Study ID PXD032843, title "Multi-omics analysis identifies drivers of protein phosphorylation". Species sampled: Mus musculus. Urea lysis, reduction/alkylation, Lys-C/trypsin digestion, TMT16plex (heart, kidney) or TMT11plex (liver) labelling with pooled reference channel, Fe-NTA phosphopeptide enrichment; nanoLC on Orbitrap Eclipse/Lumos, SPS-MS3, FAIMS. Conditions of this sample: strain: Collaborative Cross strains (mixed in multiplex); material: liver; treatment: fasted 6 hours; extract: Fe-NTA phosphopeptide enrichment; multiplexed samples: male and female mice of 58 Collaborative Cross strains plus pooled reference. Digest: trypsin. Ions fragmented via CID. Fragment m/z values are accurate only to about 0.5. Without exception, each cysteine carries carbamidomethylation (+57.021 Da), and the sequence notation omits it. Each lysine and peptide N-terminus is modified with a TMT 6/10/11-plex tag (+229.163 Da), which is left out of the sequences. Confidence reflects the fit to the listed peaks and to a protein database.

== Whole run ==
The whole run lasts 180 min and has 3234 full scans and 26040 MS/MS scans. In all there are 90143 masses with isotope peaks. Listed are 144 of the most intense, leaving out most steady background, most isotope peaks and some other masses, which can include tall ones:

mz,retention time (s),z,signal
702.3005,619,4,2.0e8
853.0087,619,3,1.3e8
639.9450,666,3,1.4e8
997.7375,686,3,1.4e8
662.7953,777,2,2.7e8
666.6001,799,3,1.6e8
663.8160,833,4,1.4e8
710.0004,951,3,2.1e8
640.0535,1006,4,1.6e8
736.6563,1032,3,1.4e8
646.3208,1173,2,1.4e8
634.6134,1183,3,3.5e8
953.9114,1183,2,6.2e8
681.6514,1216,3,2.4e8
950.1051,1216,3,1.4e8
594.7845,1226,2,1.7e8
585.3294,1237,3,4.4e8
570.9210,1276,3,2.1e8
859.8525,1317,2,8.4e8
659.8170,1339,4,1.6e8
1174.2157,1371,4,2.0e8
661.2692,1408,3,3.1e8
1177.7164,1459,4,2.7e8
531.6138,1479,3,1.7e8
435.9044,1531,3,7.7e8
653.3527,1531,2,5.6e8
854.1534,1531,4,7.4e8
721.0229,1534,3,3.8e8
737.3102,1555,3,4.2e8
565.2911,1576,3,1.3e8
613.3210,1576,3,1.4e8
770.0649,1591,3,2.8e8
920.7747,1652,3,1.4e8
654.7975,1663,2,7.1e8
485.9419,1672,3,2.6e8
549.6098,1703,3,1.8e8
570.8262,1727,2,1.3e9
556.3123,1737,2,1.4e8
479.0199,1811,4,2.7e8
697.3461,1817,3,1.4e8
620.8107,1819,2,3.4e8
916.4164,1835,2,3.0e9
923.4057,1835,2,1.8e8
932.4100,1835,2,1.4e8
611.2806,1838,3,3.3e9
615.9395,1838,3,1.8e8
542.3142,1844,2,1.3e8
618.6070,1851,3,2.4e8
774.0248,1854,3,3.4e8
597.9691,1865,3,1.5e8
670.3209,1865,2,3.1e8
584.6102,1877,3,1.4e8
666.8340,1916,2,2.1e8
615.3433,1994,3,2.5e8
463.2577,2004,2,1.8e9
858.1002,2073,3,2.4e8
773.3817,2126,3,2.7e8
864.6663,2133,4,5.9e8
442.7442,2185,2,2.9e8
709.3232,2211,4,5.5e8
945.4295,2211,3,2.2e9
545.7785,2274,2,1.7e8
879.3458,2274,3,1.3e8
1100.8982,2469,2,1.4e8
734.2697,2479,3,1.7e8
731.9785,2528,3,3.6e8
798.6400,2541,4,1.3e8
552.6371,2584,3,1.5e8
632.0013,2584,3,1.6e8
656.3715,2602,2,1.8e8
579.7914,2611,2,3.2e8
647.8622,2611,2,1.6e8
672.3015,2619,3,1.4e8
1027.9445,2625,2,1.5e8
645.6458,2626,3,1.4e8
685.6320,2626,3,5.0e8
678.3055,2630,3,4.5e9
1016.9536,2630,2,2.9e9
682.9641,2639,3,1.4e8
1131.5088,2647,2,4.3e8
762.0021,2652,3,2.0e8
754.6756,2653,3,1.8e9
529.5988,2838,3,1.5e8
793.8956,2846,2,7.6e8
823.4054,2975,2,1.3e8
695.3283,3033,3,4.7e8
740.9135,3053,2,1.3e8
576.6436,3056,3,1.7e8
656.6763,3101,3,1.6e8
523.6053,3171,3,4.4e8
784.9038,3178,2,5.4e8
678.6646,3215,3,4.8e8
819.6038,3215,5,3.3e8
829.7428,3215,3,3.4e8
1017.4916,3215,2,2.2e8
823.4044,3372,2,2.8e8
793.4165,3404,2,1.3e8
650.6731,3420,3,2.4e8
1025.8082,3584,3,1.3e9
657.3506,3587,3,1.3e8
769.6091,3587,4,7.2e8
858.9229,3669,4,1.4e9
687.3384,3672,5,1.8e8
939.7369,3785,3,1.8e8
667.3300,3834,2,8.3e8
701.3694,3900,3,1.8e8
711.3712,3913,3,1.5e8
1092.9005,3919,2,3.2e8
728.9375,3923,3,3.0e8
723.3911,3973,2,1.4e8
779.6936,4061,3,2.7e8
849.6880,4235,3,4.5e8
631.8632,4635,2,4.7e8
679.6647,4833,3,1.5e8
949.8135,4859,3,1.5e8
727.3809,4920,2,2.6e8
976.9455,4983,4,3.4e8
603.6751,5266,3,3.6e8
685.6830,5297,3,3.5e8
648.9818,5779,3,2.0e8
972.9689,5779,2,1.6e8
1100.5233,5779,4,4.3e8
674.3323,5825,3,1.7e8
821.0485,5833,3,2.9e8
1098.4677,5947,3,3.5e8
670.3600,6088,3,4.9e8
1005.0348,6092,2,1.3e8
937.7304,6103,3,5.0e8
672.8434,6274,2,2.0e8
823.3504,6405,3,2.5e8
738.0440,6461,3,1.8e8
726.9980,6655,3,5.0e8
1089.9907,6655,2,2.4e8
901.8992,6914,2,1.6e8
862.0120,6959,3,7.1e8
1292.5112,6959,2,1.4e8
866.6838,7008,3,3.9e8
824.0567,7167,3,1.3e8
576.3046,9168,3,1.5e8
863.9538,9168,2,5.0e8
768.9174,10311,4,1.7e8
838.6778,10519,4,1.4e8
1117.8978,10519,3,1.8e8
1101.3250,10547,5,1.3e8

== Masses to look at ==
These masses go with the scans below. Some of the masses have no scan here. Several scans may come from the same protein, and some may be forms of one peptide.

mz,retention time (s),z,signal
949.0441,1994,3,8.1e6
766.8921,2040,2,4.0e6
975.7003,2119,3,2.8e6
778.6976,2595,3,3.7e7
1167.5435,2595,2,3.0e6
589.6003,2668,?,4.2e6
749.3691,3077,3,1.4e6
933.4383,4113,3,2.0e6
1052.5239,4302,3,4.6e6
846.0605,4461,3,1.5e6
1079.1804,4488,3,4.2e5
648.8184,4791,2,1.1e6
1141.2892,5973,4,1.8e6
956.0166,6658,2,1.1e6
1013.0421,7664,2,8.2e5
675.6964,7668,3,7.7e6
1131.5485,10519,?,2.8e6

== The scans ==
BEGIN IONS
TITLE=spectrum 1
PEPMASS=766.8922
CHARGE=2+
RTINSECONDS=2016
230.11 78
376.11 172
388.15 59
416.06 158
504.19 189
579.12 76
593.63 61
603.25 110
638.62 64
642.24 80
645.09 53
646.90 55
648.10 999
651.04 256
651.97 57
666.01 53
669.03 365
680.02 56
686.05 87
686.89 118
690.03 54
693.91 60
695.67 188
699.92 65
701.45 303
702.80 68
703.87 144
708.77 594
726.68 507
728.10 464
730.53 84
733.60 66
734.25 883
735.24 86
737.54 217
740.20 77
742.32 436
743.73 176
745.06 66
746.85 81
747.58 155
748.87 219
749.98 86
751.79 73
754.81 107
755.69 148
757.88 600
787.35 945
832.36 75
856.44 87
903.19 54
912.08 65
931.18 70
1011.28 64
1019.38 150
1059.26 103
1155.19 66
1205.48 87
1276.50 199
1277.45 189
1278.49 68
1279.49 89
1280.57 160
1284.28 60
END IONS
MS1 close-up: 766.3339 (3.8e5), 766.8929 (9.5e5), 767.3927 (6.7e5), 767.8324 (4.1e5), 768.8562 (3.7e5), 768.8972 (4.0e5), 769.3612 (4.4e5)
Peak assignments: 376.11 -> y1 +K, 504.19 -> y2 +Q, 603.25 -> y3 +V, 787.35 -> y5 +PS, 416.06 -> b2 +GE, 579.12 -> b3 +Y, 856.44 -> y6-H3PO4, 1019.38 -> y7-H3PO4, 648.10 -> b4-H3PO4, 728.10 -> b4-H2O, 745.06 -> b5-H3PO4, 832.36 -> b6-H3PO4, 931.18 -> b7-H3PO4, 1011.28 -> b7-H2O, 1059.26 -> b8-H3PO4, 388.15 -> a2, 757.88 -> precursor-H2O++
Rank 1: GEYS(ph)PSVQK
Conf.: 0.98
Other possibilities: nothing close
Protein: Uricase (Uox, P25688)

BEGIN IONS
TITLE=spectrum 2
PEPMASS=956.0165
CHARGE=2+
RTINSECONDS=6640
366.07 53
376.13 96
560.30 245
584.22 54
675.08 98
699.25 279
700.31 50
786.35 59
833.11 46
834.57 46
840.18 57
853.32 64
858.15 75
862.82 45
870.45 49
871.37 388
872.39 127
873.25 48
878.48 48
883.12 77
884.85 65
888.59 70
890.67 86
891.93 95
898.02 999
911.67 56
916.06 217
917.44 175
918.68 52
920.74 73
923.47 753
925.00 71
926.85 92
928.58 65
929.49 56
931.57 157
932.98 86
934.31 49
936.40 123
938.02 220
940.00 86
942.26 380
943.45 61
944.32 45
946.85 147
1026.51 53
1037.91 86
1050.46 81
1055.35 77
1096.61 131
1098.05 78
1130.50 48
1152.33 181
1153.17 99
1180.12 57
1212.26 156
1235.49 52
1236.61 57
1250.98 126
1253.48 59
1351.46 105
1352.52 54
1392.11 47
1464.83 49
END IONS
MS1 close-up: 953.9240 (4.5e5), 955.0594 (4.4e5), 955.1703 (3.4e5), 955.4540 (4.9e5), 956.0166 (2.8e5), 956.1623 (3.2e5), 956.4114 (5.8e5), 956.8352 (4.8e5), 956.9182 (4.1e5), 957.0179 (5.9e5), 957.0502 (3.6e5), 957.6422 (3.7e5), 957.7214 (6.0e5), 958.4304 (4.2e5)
Peak assignments: 376.13 -> y1 +K, 560.30 -> y3 +LA, 871.37 -> y6 +PVD, 584.22 -> b3 +LLQ, 699.25 -> b4 +D, 786.35 -> b5 +S, 1351.46 -> b10, 853.32 -> y6-H2O, 942.26 -> b7-H3PO4, 1253.48 -> b10-H3PO4, 946.85 -> precursor-H2O++, 700.31 -> b4 isotope, 872.39 -> y6 isotope, 943.45 -> b7-H3PO4 isotope, 1352.52 -> b10 isotope
Rank 1: LLQDSSS(ph)PVDLAK
Conf.: 0.90
Other possibilities: LLQDSS(ph)SPVDLAK (prob. 0.10)
Protein: Nuclear receptor coactivator 2 (Ncoa2, Q61026)

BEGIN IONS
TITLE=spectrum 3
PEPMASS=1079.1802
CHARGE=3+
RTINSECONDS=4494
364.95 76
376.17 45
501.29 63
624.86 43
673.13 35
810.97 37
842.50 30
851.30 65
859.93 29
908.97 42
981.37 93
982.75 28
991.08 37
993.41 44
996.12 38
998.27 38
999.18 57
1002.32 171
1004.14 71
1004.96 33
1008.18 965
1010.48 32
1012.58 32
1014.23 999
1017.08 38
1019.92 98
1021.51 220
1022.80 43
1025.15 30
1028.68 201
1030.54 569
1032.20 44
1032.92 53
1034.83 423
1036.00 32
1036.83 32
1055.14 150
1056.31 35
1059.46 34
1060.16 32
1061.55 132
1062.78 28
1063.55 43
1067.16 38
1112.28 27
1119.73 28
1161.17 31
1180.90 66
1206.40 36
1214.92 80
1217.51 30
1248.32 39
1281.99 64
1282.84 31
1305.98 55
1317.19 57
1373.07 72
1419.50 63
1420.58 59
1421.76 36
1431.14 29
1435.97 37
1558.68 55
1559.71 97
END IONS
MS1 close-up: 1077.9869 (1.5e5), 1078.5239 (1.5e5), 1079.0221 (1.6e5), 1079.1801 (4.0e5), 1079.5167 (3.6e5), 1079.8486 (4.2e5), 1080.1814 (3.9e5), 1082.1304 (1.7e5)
Peak assignments: 376.17 -> y1 +K, 908.97 -> y14++, 1281.99 -> y22++, 842.50 -> b15++, 1019.92 -> b18++ +S(ph)TS, 1012.58 -> y8-H3PO4, 859.93 -> y14-H3PO4++, 1161.17 -> y20-H3PO4++, 1014.23 -> b19-H3PO4++
Rank 1: VAGSEGSSSTLVDYTS(ph)TSSTGGS(ph)PVRK
Conf.: 0.25
Other possibilities: VAGSEGSSSTLVDYTSTS(ph)STGGS(ph)PVRK (prob. 0.15); VAGSEGSSSTLVDYTST(ph)SSTGGS(ph)PVRK (prob. 0.10); VAGSEGSSSTLVDYTSTSS(ph)TGGS(ph)PVRK (prob. 0.10)
Protein: E3 ubiquitin-protein ligase RBBP6 (Rbbp6, P97868), if the peptide is right

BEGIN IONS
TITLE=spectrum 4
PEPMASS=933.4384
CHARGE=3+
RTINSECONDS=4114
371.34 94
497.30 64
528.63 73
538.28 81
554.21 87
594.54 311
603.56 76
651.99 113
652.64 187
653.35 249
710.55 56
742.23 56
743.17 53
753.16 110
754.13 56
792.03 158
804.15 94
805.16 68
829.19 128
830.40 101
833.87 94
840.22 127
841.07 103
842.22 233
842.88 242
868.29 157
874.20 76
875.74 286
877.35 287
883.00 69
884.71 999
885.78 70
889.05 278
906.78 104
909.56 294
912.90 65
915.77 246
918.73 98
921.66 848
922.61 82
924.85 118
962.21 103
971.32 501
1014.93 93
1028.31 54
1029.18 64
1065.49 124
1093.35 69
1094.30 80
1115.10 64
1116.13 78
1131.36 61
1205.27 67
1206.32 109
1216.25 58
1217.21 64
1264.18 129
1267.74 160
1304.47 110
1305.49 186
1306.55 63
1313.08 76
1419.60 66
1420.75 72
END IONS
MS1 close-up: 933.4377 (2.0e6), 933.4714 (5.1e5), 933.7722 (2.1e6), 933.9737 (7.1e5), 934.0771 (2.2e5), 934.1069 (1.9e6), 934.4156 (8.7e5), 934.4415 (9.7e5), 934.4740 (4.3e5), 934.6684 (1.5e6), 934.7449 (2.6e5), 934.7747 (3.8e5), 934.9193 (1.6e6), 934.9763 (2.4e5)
Peak assignments: 538.28 -> y4, 651.99 -> y6 +GG, 753.16 -> y7 +T, 840.22 -> y8 +S, 1028.31 -> y10 +TS, 1216.25 -> y12 +TS, 1304.47 -> b12, 1419.60 -> b13 +D, 710.55 -> b13++, 792.03 -> b14++ +Y, 842.22 -> b15++ +T, 497.30 -> y5-H3PO4, 554.21 -> y6-H3PO4, 742.23 -> y8-H3PO4, 829.19 -> y9-H3PO4, 971.32 -> b18-H2O++, 1093.35 -> b21-H2O++, 754.13 -> y7 isotope, 1420.75 -> b13 isotope
Rank 1: VAGSEGSSSTLVDYTSTSSTGGS(ph)PVR
Conf.: 0.90
Other possibilities: nothing close
Protein: E3 ubiquitin-protein ligase RBBP6 (Rbbp6, P97868)

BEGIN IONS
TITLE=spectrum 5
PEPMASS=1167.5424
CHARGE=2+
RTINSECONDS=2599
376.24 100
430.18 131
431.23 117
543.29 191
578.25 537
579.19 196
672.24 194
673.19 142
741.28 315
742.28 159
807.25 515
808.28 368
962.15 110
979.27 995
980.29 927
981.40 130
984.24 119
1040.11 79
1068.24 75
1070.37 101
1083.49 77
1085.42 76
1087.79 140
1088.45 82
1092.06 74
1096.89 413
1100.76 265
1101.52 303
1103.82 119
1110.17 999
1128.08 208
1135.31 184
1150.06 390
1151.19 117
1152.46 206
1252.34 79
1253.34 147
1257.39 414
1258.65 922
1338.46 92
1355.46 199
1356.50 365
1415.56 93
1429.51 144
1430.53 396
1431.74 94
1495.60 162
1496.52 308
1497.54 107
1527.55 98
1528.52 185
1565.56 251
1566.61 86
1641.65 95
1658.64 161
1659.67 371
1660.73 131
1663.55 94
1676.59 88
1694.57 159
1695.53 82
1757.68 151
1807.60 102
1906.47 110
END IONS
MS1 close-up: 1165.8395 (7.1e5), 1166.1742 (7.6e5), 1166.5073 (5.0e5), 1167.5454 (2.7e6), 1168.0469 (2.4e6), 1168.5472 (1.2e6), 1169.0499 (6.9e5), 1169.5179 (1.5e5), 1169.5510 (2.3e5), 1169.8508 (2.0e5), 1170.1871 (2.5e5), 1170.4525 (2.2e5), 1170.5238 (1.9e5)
Peak assignments: 376.24 -> y1 +K, 578.25 -> y3 +TT, 807.25 -> y5 +ND, 979.27 -> y7 +GD, 1252.34 -> y10 +TGD, 1495.60 -> y13 +GGE, 430.18 -> b2 +TV, 543.29 -> b3 +L, 672.24 -> b4 +E, 1355.46 -> b11, 1527.55 -> b13 +GD, 1641.65 -> b14 +N, 741.28 -> b5-H3PO4, 984.24 -> b8-H3PO4, 1085.42 -> b9-H3PO4, 1257.39 -> b11-H3PO4, 1429.51 -> b13-H3PO4, 1658.64 -> b15-H3PO4, 579.19 -> y3 isotope, 742.28 -> b5-H3PO4 isotope
Rank 1: TVLES(ph)GGETGDGDNDTTK
Conf.: 0.98
Other possibilities: nothing close
Protein: H/ACA ribonucleoprotein complex subunit DKC1 (Dkc1, Q9ESX5)

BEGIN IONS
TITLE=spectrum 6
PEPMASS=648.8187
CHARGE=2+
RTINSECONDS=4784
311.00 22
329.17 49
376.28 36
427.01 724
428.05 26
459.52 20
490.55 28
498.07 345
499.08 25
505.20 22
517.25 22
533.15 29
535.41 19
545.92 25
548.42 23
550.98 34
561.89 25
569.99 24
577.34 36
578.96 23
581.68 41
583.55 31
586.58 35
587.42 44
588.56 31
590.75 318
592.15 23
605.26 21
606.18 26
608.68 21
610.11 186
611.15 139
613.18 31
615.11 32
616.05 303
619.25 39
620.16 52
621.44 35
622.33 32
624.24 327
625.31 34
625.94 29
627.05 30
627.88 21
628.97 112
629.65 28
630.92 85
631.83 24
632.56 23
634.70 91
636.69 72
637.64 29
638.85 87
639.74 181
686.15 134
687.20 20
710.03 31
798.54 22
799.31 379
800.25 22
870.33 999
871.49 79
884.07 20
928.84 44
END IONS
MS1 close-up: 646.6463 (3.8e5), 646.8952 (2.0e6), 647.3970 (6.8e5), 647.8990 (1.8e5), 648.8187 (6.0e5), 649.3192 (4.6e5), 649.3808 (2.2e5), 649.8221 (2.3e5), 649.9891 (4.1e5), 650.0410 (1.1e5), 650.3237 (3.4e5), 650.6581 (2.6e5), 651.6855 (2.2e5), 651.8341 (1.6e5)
Peak assignments: 427.01 -> y4, 498.07 -> y5 +A, 686.15 -> b4, 799.31 -> b5 +L, 870.33 -> b6 +A, 329.17 -> y4-H3PO4, 639.74 -> precursor-H2O++, 428.05 -> y4 isotope, 499.08 -> y5 isotope, 687.20 -> b4 isotope, 800.25 -> b5 isotope, 871.49 -> b6 isotope
Rank 1: EDLVLAPSS(ph)G
Conf.: 0.55
Other possibilities: EDLVLAPS(ph)SG (prob. 0.30)
Protein: Beta-ureidopropionase (Upb1, Q8VC97)

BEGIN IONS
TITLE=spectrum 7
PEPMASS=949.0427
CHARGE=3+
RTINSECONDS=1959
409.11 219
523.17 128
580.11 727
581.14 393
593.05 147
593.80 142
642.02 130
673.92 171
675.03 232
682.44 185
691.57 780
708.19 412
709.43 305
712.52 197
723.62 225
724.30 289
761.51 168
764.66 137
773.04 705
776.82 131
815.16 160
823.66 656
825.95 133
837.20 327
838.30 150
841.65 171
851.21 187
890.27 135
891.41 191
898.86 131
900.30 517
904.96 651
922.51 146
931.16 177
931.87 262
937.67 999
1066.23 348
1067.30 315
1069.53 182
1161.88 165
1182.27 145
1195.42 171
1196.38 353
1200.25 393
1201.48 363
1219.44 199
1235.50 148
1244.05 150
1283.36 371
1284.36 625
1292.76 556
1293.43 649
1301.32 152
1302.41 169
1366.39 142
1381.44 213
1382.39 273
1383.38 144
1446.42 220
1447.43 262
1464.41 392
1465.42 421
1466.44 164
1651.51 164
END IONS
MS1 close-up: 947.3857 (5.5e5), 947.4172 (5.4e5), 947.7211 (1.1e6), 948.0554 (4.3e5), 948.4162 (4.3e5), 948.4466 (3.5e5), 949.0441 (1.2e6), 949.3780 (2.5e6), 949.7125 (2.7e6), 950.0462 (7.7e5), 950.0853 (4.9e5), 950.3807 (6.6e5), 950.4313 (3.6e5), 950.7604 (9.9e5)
Peak assignments: 409.11 -> y3 +FSR, 523.17 -> y4 +N, 580.11 -> y5 +G, 708.19 -> y6 +Q, 837.20 -> y7 +E, 1066.23 -> y9 +ND, 1195.42 -> y10 +E, 1381.44 -> y12 +GE, 691.57 -> y12++, 773.04 -> y13++ +Y, 823.66 -> y14++ +T, 931.16 -> y16++ +SE, 1200.25 -> b8, 1301.32 -> b9 +T, 1464.41 -> b10 +Y, 761.51 -> b11++ +G, 825.95 -> b12++ +E, 890.27 -> b13++ +E, 1069.53 -> b16++ +NDE, 1161.88 -> b18++ +QG, 1292.76 -> b20++ +NF, 851.21 -> b5-H2O, 1182.27 -> b8-H2O, 1366.39 -> b10-H3PO4, 1446.42 -> b10-H2O, 776.82 -> b12-H3PO4++, 841.65 -> b13-H3PO4++, 1283.36 -> b9-H2O or b20-H2O++, 838.30 -> y7 isotope, 1465.42 -> b10 isotope
Rank 1: VEEDS(ph)DSETYGEENDEQGNFSR
Conf.: 0.65
Other possibilities: VEEDSDS(ph)ETYGEENDEQGNFSR (prob. 0.30)
Protein: Cell death regulator Aven (Aven, Q9D9K3)

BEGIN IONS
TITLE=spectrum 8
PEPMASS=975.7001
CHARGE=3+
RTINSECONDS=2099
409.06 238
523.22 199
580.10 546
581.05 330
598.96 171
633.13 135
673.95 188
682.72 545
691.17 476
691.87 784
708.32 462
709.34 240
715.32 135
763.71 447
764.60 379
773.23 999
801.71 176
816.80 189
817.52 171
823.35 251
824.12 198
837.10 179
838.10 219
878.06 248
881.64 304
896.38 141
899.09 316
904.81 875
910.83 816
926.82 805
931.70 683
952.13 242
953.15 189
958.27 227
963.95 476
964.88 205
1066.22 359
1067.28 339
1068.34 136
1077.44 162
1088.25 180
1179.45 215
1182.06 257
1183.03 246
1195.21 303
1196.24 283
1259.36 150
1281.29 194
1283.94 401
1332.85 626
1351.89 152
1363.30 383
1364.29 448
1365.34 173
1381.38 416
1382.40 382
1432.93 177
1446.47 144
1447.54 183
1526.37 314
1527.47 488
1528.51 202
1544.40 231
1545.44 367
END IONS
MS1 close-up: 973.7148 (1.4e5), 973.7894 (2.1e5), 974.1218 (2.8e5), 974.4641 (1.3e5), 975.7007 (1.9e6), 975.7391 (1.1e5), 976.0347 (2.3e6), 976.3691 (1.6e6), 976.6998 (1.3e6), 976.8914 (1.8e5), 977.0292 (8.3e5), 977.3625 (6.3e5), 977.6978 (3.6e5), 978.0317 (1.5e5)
Peak assignments: 409.06 -> y3 +FSR, 523.22 -> y4 +N, 580.10 -> y5 +G, 708.32 -> y6 +Q, 837.10 -> y7 +E, 952.13 -> y8 +D, 1066.22 -> y9 +N, 1195.21 -> y10 +E, 691.17 -> y12++ +GE, 773.23 -> y13++ +Y, 823.35 -> y14++ +T, 1259.36 -> b19++, 1332.85 -> b20++ +F, 1363.30 -> b9-H2O, 1446.47 -> b10-H3PO4, 1526.37 -> b10-H2O, 816.80 -> b12-H3PO4++, 1381.38 -> y12 or b9, 1544.40 -> b10 or y13, 709.34 -> y6 isotope, 1196.24 -> y10 isotope
Rank 1: VEEDS(ph)DS(ph)ETYGEENDEQGNFSR
Conf.: 0.75
Other possibilities: VEEDSDS(ph)ETY(ph)GEENDEQGNFSR (prob. 0.05); VEEDSDS(ph)ET(ph)YGEENDEQGNFSR (prob. 0.05); VEEDS(ph)DSET(ph)YGEENDEQGNFSR (prob. 0.05)
Protein: Cell death regulator Aven (Aven, Q9D9K3)

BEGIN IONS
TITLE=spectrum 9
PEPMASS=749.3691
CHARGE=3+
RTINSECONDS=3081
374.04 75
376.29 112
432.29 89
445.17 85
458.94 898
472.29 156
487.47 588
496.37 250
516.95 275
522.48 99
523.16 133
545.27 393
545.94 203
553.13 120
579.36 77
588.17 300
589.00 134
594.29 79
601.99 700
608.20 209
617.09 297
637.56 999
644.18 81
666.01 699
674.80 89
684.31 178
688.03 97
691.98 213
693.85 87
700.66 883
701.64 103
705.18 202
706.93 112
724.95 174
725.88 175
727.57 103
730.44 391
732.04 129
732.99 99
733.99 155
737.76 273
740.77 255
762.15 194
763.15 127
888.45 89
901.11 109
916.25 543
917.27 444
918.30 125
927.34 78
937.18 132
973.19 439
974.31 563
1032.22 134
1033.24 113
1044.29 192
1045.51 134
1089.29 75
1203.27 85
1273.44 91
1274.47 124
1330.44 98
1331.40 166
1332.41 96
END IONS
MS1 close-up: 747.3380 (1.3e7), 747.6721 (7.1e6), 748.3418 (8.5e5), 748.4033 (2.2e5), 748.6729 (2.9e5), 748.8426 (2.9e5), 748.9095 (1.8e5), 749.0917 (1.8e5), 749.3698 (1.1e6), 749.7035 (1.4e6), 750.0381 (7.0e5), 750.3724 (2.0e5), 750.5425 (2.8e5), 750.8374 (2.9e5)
Peak assignments: 374.04 -> y4, 594.29 -> y6 +GY, 762.15 -> y8 +PA, 916.25 -> y10 +PG, 458.94 -> y10++, 973.19 -> y11 +G, 487.47 -> y11++, 1044.29 -> y12 +A, 522.48 -> y12++, 579.36 -> y13++ +L, 1032.22 -> b7, 1089.29 -> b8 +G, 545.27 -> b8++, 1273.44 -> b10 +LA, 637.56 -> b10++, 1330.44 -> b11 +G, 666.01 -> b11++, 937.18 -> b17++, 588.17 -> b10-H3PO4++, 705.18 -> b12-H2O++, 693.85 -> b13-H3PO4++
Rank 1: NQPS(ph)PQAGLAGPGPAGYGAAR
Conf.: 0.99
Other possibilities: nothing close
Protein: Synaptojanin-1 (Synj1, D3Z656)

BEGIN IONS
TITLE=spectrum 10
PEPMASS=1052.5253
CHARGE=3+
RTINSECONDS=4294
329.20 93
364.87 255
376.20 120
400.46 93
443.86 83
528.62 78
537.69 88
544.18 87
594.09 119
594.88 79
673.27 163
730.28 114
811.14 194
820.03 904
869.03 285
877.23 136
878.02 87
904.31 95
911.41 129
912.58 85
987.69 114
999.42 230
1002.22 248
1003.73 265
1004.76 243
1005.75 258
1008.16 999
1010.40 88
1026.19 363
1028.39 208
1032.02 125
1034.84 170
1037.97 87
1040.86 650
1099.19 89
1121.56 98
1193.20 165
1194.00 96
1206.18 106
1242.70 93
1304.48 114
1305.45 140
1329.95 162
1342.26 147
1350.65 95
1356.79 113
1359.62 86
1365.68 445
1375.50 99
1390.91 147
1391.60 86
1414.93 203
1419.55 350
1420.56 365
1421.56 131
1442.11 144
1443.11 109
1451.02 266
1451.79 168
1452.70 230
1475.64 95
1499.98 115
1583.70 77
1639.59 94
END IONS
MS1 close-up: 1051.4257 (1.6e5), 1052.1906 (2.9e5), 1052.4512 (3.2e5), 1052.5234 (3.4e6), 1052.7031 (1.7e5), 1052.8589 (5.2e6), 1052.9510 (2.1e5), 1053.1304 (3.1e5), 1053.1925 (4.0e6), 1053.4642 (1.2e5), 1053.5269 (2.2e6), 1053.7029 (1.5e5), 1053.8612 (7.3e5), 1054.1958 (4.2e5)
Peak assignments: 376.20 -> y1 +K, 364.87 -> y4++ +PVR, 869.03 -> y14++, 329.20 -> b1 +V, 544.18 -> b4 +AGS, 673.27 -> b5 +E, 730.28 -> b6 +G, 904.31 -> b8 +SS, 1419.55 -> b13, 1390.91 -> b26++, 820.03 -> y14-H3PO4++, 1193.20 -> y22-H3PO4++, 1329.95 -> y25-H3PO4++, 1420.56 -> b13 isotope
Rank 1: VAGSEGSSSTLVDYTSTSSTGGS(ph)PVRK
Conf.: 0.45
Other possibilities: VAGSEGSSSTLVDYTS(ph)TSSTGGSPVRK (prob. 0.15); VAGSEGSSSTLVDYTSTS(ph)STGGSPVRK (prob. 0.15); VAGSEGSSSTLVDYTSTSS(ph)TGGSPVRK (prob. 0.10)
Protein: E3 ubiquitin-protein ligase RBBP6 (Rbbp6, P97868)

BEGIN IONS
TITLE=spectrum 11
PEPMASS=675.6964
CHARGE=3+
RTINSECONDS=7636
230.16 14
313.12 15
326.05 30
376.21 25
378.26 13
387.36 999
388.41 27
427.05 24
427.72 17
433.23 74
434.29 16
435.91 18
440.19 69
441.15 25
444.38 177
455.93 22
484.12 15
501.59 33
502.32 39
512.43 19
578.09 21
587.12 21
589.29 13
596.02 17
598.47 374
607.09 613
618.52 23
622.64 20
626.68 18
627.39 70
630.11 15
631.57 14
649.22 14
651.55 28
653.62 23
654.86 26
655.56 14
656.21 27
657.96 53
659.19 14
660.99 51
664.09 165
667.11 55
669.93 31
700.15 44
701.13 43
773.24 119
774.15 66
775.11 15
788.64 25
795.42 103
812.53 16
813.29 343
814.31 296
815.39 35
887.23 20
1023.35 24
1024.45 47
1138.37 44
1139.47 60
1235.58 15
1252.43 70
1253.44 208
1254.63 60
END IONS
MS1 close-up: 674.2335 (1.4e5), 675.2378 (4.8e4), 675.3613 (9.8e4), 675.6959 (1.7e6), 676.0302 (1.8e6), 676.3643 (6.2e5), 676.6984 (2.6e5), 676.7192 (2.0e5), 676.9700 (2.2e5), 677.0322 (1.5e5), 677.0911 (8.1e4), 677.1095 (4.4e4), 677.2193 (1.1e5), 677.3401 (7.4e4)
Peak assignments: 376.21 -> y1 +K, 433.23 -> y2 +G, 773.24 -> y4 +PY(ph), 387.36 -> y4++, 887.23 -> y5 +N, 444.38 -> y5++, 501.59 -> y6++ +D, 607.09 -> y8++ +PL, 587.12 -> b3 +EEV, 700.15 -> b4 +L, 813.29 -> b5 +L, 1023.35 -> b7 +PL, 1138.37 -> b8 +D, 1252.43 -> b9 +N, 795.42 -> b5-H2O, 434.29 -> y2 isotope, 774.15 -> y4 isotope
Rank 1: EEVLLPLDNPY(ph)GK
Conf.: 0.99
Other possibilities: nothing close
Protein: Uricase (Uox, P25688)

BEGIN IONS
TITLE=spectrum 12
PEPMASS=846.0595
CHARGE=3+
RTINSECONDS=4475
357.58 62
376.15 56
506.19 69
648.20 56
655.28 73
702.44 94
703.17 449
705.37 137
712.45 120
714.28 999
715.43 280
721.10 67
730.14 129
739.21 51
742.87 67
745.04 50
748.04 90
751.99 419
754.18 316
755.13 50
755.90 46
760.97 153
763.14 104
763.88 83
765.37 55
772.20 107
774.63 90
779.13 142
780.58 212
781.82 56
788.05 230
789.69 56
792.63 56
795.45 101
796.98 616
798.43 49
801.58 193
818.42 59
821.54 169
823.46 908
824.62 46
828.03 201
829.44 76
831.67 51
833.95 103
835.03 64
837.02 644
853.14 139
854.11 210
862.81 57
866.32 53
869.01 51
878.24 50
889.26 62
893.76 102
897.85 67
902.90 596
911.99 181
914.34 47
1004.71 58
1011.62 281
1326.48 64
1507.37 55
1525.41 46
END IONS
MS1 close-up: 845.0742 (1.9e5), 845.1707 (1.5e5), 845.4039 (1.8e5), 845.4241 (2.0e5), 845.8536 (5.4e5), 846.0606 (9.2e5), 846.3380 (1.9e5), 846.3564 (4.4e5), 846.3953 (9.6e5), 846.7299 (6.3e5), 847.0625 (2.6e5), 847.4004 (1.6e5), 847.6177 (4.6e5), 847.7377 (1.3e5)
Peak assignments: 376.15 -> y1 +K, 714.28 -> y4 +PQL, 357.58 -> y4++, 914.34 -> y6 +TV, 1011.62 -> y7 +P, 506.19 -> y7++, 796.98 -> b4, 648.20 -> b8++, 712.45 -> b9++ +E, 1525.41 -> b10 +T, 911.99 -> b13++ +PTV, 795.45 -> y5-H2O, 821.54 -> y13-H3PO4++, 779.13 -> b4-H2O, 866.32 -> b5-H2O, 1326.48 -> b9-H3PO4, 1507.37 -> b10-H2O, 754.18 -> b10-H2O++, 853.14 -> b12-H2O++, 862.81 -> b13-H3PO4++, 902.90 -> b13-H2O++, 763.14 -> b10++ or b11-H3PO4++, 715.43 -> y4 isotope
Rank 1: RDS(ph)ESES(ph)DETPTVPQLK
Conf.: 0.40
Other possibilities: RDS(ph)ES(ph)ESDETPTVPQLK (prob. 0.30); RDSES(ph)ES(ph)DETPTVPQLK (prob. 0.20)
Protein: H/ACA ribonucleoprotein complex subunit DKC1 (Dkc1, Q9ESX5)

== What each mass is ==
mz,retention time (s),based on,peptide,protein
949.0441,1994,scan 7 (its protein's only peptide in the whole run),VEEDS(ph)DSETYGEENDEQGNFSR (site uncertain),Aven (rests on one peptide)
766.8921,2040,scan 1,GEYS(ph)PSVQK,Uox
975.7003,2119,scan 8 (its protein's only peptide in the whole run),VEEDS(ph)DS(ph)ETYGEENDEQGNFSR (site uncertain),Aven (rests on one peptide)
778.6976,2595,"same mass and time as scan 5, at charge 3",TVLES(ph)GGETGDGDNDTTK,Dkc1
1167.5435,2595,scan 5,TVLES(ph)GGETGDGDNDTTK,Dkc1
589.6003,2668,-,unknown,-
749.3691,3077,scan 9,NQPS(ph)PQAGLAGPGPAGYGAAR,Synj1
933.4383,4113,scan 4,VAGSEGSSSTLVDYTSTSSTGGS(ph)PVR,Rbbp6
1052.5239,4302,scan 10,VAGSEGSSSTLVDYTSTSSTGGS(ph)PVRK (site uncertain),Rbbp6
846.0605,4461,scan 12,RDS(ph)ESES(ph)DETPTVPQLK (site uncertain),Dkc1
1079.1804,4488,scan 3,VAGSEGSSSTLVDYTS(ph)TSSTGGS(ph)PVRK (only a guess),"Rbbp6, if the peptide is right"
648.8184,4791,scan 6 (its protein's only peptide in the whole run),EDLVLAPSS(ph)G (site uncertain),Upb1 (rests on one peptide)
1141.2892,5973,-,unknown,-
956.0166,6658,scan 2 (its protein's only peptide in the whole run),LLQDSSS(ph)PVDLAK (site uncertain),Ncoa2 (rests on one peptide)
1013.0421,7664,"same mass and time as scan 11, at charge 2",EEVLLPLDNPY(ph)GK,Uox
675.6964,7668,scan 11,EEVLLPLDNPY(ph)GK,Uox
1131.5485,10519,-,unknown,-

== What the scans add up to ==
- Scans 1 and 11: 2 peptides of Uricase (Uox, P25688). These scans cover residues 228-236 and 278-290 of its 303 residues.
- Scans 4 and 10: 2 peptides of E3 ubiquitin-protein ligase RBBP6 (Rbbp6, P97868). These scans cover residues 1256-1282 of its 1790 residues. Scan 3 may belong here too.
- Scans 5 and 12: 2 peptides of H/ACA ribonucleoprotein complex subunit DKC1 (Dkc1, Q9ESX5). These scans cover residues 449-465 and 477-494 of its 509 residues.